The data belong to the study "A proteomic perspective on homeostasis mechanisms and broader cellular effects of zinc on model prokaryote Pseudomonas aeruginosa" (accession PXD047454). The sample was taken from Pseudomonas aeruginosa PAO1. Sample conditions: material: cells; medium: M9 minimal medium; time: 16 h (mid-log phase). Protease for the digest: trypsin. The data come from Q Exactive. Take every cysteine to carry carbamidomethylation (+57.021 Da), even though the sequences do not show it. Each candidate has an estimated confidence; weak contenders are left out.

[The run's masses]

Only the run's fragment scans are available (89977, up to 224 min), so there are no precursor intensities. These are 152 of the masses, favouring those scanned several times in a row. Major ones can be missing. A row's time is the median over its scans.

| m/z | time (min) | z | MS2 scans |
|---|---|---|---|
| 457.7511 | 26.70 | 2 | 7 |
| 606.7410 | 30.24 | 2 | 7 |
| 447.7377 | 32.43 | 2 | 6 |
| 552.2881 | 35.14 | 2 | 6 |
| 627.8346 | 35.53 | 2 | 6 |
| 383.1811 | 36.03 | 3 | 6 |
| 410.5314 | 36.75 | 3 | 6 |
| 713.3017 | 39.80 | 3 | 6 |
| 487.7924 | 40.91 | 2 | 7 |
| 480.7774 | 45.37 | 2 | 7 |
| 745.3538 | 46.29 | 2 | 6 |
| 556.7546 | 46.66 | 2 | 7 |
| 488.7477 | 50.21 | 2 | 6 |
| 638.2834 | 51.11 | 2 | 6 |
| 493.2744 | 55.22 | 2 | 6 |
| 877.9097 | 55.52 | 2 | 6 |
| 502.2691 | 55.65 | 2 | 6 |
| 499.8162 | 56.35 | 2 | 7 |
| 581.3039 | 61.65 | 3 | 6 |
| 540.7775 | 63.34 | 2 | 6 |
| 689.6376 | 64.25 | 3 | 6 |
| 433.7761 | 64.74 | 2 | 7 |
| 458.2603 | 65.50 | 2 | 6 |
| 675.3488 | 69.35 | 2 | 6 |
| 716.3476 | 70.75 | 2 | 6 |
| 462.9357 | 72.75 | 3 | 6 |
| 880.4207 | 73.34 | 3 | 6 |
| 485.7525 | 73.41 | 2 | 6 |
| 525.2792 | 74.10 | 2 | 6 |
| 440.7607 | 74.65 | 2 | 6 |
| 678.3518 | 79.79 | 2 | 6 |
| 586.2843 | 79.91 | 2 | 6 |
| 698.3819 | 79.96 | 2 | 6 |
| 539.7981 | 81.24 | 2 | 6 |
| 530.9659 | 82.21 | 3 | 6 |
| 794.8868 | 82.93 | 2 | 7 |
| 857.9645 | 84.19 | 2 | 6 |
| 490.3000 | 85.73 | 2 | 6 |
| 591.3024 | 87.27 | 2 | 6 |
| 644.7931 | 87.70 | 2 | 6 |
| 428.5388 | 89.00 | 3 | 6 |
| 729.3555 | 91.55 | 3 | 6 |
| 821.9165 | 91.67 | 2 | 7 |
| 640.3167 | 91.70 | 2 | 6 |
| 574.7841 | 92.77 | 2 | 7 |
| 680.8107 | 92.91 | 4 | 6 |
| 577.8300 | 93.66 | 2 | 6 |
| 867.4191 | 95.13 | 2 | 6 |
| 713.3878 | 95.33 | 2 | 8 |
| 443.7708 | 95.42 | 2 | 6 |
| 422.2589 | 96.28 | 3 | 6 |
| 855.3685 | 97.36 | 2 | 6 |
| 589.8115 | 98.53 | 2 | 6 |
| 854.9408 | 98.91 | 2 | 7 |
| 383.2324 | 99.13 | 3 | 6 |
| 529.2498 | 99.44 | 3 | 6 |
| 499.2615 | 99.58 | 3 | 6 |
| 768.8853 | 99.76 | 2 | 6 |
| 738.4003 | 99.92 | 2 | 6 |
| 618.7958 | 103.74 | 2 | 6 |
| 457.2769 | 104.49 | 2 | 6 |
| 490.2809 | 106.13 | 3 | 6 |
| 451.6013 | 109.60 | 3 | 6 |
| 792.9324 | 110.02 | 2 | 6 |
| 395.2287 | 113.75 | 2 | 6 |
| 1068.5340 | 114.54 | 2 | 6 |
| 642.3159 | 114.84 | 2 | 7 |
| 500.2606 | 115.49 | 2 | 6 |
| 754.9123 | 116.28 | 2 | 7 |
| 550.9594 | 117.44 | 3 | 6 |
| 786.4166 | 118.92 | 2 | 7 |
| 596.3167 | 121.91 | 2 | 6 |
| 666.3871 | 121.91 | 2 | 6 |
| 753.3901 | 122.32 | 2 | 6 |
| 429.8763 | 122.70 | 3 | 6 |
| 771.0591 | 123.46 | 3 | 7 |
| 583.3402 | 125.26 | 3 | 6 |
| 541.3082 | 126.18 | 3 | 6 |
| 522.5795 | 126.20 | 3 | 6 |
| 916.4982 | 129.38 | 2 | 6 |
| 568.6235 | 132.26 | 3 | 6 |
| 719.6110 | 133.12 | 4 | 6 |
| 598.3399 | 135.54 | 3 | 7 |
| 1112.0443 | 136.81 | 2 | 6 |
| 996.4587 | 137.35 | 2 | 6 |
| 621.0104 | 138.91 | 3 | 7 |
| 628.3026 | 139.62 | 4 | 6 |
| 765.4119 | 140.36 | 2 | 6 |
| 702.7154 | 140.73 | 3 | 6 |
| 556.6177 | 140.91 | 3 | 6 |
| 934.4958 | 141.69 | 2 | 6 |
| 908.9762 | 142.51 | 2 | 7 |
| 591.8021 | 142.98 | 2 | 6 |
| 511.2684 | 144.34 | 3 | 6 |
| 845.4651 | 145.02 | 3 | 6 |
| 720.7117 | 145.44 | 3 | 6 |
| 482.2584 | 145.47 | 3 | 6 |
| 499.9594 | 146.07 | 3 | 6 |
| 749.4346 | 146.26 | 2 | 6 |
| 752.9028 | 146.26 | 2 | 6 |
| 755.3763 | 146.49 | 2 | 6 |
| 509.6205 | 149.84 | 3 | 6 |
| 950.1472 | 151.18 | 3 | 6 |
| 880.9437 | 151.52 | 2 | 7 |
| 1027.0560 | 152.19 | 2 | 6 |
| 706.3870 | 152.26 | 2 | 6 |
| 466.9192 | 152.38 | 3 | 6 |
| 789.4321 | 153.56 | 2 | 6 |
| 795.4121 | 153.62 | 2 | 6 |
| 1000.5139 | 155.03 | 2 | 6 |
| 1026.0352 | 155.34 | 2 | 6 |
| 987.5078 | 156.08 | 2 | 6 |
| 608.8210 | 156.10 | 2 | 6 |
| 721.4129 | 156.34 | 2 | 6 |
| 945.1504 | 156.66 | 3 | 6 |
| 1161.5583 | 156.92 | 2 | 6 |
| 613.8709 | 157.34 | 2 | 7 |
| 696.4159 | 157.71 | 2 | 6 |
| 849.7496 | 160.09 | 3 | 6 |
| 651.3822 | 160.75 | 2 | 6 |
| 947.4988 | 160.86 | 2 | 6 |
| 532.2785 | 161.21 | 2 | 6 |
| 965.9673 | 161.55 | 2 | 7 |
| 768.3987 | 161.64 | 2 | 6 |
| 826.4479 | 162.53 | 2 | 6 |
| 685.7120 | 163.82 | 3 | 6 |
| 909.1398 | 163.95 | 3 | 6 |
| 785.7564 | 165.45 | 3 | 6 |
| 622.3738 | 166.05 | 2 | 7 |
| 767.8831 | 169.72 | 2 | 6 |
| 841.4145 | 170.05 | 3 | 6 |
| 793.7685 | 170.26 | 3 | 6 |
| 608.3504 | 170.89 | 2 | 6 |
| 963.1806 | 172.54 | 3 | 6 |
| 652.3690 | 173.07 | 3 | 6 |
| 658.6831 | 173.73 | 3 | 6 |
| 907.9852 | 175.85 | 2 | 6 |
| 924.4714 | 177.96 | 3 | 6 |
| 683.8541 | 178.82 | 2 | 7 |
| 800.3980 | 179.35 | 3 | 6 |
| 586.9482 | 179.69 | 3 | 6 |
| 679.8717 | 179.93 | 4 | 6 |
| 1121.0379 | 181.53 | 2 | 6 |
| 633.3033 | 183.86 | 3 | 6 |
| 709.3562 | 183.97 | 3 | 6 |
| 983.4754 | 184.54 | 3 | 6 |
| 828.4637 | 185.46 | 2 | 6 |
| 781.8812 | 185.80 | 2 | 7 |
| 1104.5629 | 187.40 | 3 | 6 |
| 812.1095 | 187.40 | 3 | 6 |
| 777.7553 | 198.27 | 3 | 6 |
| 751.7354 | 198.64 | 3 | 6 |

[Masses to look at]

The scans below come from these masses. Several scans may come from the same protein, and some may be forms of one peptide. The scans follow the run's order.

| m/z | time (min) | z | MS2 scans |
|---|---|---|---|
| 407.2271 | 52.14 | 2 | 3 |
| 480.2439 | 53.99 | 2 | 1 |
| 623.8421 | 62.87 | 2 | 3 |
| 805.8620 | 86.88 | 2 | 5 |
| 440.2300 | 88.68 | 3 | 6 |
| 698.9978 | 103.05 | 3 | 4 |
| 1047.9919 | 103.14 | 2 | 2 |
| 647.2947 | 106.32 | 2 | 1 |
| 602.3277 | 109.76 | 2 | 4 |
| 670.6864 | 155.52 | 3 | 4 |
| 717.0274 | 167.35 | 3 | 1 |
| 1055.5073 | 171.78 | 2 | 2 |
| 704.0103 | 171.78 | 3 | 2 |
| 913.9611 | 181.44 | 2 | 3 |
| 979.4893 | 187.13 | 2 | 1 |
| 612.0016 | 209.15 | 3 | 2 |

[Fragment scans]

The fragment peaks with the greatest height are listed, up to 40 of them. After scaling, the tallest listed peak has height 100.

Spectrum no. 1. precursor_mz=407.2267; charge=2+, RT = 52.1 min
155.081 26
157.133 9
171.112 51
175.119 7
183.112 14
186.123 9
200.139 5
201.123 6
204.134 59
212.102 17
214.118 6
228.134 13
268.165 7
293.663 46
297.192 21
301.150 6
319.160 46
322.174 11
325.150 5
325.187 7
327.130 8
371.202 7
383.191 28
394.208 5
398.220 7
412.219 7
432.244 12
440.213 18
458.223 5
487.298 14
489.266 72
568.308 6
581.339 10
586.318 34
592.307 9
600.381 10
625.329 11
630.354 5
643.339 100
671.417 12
Rank 1: GLGPGLDGK, 0.99
Peak identities: y7 (643.339), y5 (489.266), y2 (204.134), b2 (171.112), y6^2 (293.663), y3 (319.160), y6 (586.318), internal-PGLD (383.191), internal-GP (155.081), a4 (297.192), internal-PGLDG (440.213), internal-GPG (212.102), b3 (228.134), y4 (432.244), y7-18 (625.329), y7^2 (322.174), y2-18 (186.123), b7-18 (592.307), internal-LGP (268.165), p-18^2 (398.220), b4 (325.187), y6-18 (568.308), y3-18 (301.150), a3 (200.139)

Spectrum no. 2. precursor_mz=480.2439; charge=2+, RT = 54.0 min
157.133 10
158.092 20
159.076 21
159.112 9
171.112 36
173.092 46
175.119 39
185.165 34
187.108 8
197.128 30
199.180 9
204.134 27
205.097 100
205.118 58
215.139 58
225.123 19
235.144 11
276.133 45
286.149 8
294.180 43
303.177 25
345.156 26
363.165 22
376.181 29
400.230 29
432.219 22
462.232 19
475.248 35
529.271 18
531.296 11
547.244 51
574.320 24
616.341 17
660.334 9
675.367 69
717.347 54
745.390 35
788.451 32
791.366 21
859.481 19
Rank 1: ELGLDEQR, 0.99
Peak identities: a2 (215.139), y6 (717.347), y4 (547.244), y1 (175.119), y2 (303.177), y3 (432.219), y1-17 (158.092), b2-18 (225.123), y5 (660.334), y2-17 (286.149)

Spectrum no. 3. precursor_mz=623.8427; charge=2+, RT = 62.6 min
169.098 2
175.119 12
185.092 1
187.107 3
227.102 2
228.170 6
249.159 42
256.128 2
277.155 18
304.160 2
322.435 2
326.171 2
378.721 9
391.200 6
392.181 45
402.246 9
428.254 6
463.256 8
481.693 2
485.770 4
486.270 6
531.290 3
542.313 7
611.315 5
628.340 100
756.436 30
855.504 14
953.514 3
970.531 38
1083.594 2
Rank 1: YLDVKPEVQR, 0.99
Peak identities: y5 (628.340), b3 (392.181), a2 (249.159), y8 (970.531), y6 (756.436), b2 (277.155), y7 (855.504), y1 (175.119), y6^2 (378.721), y3 (402.246), y9^2 (542.313), y7^2 (428.254), internal-VK (228.170), y5-17 (611.315), y8^2 (485.770), y4 (531.290), internal-PEV (326.171), internal-PE (227.102)

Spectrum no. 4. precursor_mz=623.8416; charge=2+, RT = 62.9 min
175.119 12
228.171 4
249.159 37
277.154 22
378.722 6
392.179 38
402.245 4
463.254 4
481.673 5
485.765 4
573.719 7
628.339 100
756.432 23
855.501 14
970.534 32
Same precursor as scan 3 and at about the same time. Shared peaks include that scan's y1, y3, y5, y6, y6^2, y7, y8 and y8^2.
Rank 1: YLDVKPEVQR, 0.99
Peak identities: y5 (628.339), b3 (392.179), a2 (249.159), y8 (970.534), y6 (756.432), b2 (277.154), y7 (855.501), y1 (175.119), y6^2 (378.722), internal-VK (228.171), y8^2 (485.765), y3 (402.245)

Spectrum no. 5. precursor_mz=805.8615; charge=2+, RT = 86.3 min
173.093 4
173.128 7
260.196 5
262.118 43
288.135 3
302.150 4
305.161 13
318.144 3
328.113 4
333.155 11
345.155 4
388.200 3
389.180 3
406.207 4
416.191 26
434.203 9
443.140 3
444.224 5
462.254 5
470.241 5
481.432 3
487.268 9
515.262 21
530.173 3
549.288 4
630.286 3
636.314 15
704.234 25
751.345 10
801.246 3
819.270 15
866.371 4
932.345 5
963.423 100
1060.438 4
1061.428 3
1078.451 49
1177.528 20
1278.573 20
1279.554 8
Rank 1: GGFATVDPDDSSSDIK, 0.99
Peak identities: y9 (963.423), y10 (1078.451), b3 (262.118), b5-18 (416.191), b6-18 (515.262), y11 (1177.528), y12 (1278.573), y6 (636.314), a4 (305.161), b4 (333.155), y7 (751.345), b5 (434.203), y2 (260.196), y4 (462.254), y5 (549.288), internal-DPD (328.113), internal-AT (173.093), y8 (866.371), a5 (406.207), y10-18 (1060.438), y10-17 (1061.428), internal-DPDD (443.140), b7-18 (630.286)

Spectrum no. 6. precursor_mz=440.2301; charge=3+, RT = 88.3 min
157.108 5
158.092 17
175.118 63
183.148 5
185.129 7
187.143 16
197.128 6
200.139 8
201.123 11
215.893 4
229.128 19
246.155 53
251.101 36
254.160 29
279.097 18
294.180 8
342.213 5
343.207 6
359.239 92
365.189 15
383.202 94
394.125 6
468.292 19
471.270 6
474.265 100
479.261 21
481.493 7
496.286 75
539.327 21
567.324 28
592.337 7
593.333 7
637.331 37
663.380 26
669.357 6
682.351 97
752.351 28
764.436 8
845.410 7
Rank 1: RPELADYDLAR, 0.99
Peak identities: y4 (474.265), b6 (682.351), b3 (383.202), y3 (359.239), b4 (496.286), y1 (175.118), y2 (246.155), y5 (637.331), internal-DY-28 (251.101), b2 (254.160), b5 (567.324), y6 (752.351), b4-17 (479.261), a5 (539.327), y2-17 (229.128), a4 (468.292), internal-DY (279.097), y1-17 (158.092), b3-18 (365.189), b7 (845.410), internal-LA (185.129), internal-DYD (394.125), y1-18 (157.108), y3-17 (342.213)

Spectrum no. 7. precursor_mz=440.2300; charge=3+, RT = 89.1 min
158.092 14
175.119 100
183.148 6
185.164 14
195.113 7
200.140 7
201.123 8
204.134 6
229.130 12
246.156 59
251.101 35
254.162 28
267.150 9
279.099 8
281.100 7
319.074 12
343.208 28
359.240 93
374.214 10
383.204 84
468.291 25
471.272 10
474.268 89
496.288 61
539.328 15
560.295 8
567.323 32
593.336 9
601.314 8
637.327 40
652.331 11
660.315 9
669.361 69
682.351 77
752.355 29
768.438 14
Same precursor as scan 6. The peaks in common include scan 6's b5, b6, y1, y2, y3, y4, y5 and y6.
Rank 1: RPELADYDLAR, 0.99
Peak identities: y1 (175.119), y3 (359.240), y4 (474.268), b3 (383.204), b6 (682.351), b4 (496.288), y2 (246.156), y5 (637.327), internal-DY-28 (251.101), b5 (567.323), y6 (752.355), b2 (254.162), a4 (468.291), a5 (539.328), y1-17 (158.092), y2-17 (229.130), internal-DY (279.099)

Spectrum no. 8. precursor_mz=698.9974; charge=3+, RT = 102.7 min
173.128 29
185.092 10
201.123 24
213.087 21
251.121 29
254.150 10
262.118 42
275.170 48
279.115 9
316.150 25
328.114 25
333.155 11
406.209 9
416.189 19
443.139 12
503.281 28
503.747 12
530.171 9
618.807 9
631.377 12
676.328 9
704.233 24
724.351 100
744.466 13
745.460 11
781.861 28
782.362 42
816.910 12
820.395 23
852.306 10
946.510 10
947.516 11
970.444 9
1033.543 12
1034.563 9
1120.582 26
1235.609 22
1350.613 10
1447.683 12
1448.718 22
Compared with scan 5, the neutral mass is about 484.26 Da heavier. The peaks in common include scan 5's b3 and b4. Moved by the same mass: that scan's y2 to 744.466 (y7 here), y4 to 946.510 (y9 here), y5 to 1033.543 (y10 here), y6 to 1120.582 (y11 here), y7 to 1235.609 (y12 here).
Rank 1: GGFATVDPDDSSSDIKLDGAK, 0.99
Peak identities: y14^2 (724.351), y3 (275.170), b3 (262.118), y15^2+i (782.362), y15^2 (781.861), y5 (503.281), y11 (1120.582), internal-TVD (316.150), internal-DPD (328.114), y2-17 (201.123), y12 (1235.609), internal-DP (213.087), b5-18 (416.189), y7 (744.466), y14 (1447.683), y10 (1033.543), internal-DPDD (443.139), y6 (631.377), y9+i (947.516), b4 (333.155), internal-DP-28 (185.092), y9 (946.510)

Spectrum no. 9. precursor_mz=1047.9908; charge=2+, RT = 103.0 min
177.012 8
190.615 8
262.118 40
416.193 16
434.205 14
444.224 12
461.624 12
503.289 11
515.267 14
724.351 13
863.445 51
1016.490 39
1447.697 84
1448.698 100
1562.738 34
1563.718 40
The same neutral mass as scan 8, at another charge and at about the same time. The peaks in common include scan 8's b3, y5, y14 and y14^2.
Rank 1: GGFATVDPDDSSSDIKLDGAK, 0.90
Peak identities: y14+i (1448.698), y14 (1447.697), b3 (262.118), y15 (1562.738), b5-18 (416.193), b6-18 (515.267), b5 (434.205), y14^2 (724.351), y5 (503.289)

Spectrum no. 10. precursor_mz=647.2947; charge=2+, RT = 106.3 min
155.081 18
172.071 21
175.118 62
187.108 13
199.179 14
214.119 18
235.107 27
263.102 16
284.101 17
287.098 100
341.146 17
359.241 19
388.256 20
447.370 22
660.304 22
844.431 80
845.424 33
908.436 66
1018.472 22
Rank 1: GNDVSM[+15.9949]WEAIR, 0.90
Peak identities: b3 (287.098), y7-64 (844.431), y7 (908.436), y1 (175.118), b2 (172.071), y3 (359.241), internal-VS (187.108)

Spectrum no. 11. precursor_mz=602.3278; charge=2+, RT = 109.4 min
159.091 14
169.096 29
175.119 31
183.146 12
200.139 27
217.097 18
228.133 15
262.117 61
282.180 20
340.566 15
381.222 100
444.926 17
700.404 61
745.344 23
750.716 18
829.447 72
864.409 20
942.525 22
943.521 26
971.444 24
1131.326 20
Rank 1: FNLEVQQGLR, 0.90
Peak identities: y7 (829.447), y6 (700.404), b2 (262.117), y1 (175.119), y8+i (943.521), y8 (942.525)

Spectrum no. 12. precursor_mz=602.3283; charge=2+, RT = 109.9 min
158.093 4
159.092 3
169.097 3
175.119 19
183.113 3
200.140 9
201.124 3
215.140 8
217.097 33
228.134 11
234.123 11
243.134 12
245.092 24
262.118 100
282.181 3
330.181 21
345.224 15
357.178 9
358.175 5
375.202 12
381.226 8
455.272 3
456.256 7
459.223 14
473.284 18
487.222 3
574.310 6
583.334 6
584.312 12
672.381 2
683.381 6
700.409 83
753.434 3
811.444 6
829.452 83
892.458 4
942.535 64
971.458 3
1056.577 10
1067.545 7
Same precursor as scan 11. Recurring here: that scan's b2, y1, y6, y7 and y8.
Rank 1: FNLEVQQGLR, 0.99
Peak identities: b2 (262.118), y7 (829.452), y6 (700.409), y8 (942.535), b2-17 (245.092), y1 (175.119), y4 (473.284), y3 (345.224), b3 (375.202), internal-LE (243.134), y5-17 (584.312), a2 (234.123), internal-NL (228.134), y9 (1056.577), internal-NLE (357.178), internal-NL-28 (200.140), internal-LE-28 (215.140), y4-17 (456.256), y7-18 (811.444), y6-17 (683.381), b3-17 (358.175), y1-17 (158.093), b4-17 (487.222), y4-18 (455.272)

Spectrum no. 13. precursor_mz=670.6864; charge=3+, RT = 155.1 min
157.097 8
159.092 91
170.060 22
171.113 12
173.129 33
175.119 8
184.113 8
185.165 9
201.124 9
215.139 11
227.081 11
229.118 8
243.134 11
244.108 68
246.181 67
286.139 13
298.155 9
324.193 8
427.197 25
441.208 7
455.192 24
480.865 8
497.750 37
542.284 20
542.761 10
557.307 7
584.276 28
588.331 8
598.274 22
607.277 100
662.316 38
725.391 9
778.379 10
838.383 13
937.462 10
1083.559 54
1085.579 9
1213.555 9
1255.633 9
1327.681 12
Rank 1: WGVELVAATPFNHQVDVK, 0.90
Peak identities: W immonium (159.092), b2 (244.108), y2 (246.181), y9 (1083.559), y9^2 (542.284), internal-GVE (286.139), y11 (1255.633), y6 (725.391), y5 (588.331)

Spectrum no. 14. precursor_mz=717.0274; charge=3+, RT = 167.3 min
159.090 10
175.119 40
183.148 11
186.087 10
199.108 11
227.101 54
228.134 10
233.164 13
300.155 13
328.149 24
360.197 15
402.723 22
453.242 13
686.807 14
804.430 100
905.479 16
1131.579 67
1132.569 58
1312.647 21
Rank 1: NAGGSLFSGAGVPETPFSLGQR, 0.80; or SAGGNLFSGAGVPETPFSLGQR, 0.10
More than one peptide fits the precursor and some of the fragments.
Peak identities for the first candidate: y7 (804.430), y10 (1131.579), internal-PE (227.101), y1 (175.119), internal-PET (328.149), y7^2 (402.723), y8 (905.479), y3 (360.197), y8^2 (453.242), internal-TP (199.108), b2 (186.087), internal-AGV (228.134)

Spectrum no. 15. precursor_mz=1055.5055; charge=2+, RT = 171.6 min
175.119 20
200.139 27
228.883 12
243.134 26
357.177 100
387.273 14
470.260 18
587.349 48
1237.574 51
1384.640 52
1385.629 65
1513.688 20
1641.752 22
Rank 1: IENIQQFSDDFADAEVIR, 0.90
Peak identities: b3 (357.177), y12 (1384.640), y11 (1237.574), y5 (587.349), b2 (243.134), y1 (175.119), b4 (470.260), y3 (387.273)

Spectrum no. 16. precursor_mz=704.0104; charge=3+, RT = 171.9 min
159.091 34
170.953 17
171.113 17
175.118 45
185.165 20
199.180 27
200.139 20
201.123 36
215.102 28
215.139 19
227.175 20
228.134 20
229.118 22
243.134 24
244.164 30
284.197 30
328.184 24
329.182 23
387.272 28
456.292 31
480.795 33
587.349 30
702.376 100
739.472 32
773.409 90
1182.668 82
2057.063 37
Same neutral mass as scan 15, in a different charge state and at about the same time. Shared peaks include that scan's b2, y1, y3 and y5.
Rank 1: IENIQQFSDDFADAEVIR, 0.90
Peak identities: y6 (702.376), y7 (773.409), y1 (175.118), y5 (587.349), y3 (387.272), b2 (243.134), a3 (329.182), a2 (215.139)

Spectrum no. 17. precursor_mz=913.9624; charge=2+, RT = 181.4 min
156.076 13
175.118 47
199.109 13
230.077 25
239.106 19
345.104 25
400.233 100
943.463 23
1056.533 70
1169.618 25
Rank 1: NDDLSLLLNSLNDPQR, 0.90
Peak identities: y3 (400.233), y9 (1056.533), y1 (175.118), b3 (345.104), b2 (230.077), y10 (1169.618), y8 (943.463)

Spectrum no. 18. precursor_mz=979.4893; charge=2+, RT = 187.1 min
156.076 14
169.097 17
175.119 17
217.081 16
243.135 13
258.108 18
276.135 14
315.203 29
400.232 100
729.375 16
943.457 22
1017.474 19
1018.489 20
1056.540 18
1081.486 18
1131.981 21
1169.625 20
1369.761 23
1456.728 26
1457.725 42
Relative to scan 17, this peptide measures about 131.05 Da heavier. The peaks in common include scan 17's y1, y3, y8, y9 and y10.
Rank 1: MNDDLSLLLNSLNDPQR, 0.90
Peak identities: y3 (400.232), y8 (943.457), y10 (1169.625), y9 (1056.540), y1 (175.119)

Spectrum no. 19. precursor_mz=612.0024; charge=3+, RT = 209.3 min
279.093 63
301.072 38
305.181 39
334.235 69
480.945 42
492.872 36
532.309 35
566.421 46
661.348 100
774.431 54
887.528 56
Rank 1: AASALTGFVELIENLSAK, 0.90
Peak identities: y6 (661.348), y8 (887.528), y7 (774.431), y3 (305.181), y5 (532.309)

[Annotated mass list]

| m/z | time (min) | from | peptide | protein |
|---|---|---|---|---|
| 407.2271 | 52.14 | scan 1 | GLGPGLDGK | oprG |
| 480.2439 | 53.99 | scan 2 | ELGLDEQR | uvrD |
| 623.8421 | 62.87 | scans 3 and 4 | YLDVKPEVQR | Probable flavin-binding monooxygenase (Q9I218) |
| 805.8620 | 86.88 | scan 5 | GGFATVDPDDSSSDIK | oprG |
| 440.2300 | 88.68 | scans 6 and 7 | RPELADYDLAR | Probable flavin-binding monooxygenase (Q9I218) |
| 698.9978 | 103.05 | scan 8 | GGFATVDPDDSSSDIKLDGAK | oprG |
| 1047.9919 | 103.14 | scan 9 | GGFATVDPDDSSSDIKLDGAK | oprG |
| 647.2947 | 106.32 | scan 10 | GNDVSM[+15.9949]WEAIR | uvrD |
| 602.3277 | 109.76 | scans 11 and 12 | FNLEVQQGLR | Probable flavin-binding monooxygenase (Q9I218) |
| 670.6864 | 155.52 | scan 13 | WGVELVAATPFNHQVDVK | oprG |
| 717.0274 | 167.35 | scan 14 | NAGGSLFSGAGVPETPFSLGQR (uncertain) | a variant or close relative of uvrD, if the peptide is right |
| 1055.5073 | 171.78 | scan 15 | IENIQQFSDDFADAEVIR | uvrD |
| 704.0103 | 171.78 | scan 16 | IENIQQFSDDFADAEVIR | uvrD |
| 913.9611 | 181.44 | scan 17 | NDDLSLLLNSLNDPQR | uvrD |
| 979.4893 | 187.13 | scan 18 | MNDDLSLLLNSLNDPQR | uvrD |
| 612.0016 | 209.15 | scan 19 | AASALTGFVELIENLSAK | uvrD |

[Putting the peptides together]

- Scans 1, 5, 8, 9 and 13: 4 peptides of Outer membrane protein OprG (oprG, Q9HWW1). These scans cover residues 36-56 and 82-108 of its 232 residues.
- Scans 2, 10, 15, 16, 17, 18 and 19: 6 peptides of DNA helicase II (uvrD, G3XD04). These scans cover residues 1-17, 131-138, 263-280, 434-444 and 456-473 of its 728 residues. Scan 14 may belong here too.
- Scans 3, 4, 6, 7, 11 and 12: 3 peptides of Probable flavin-binding monooxygenase (PA2097, Q9I218). These scans cover residues 425-434, 436-445 and 481-491 of its 491 residues.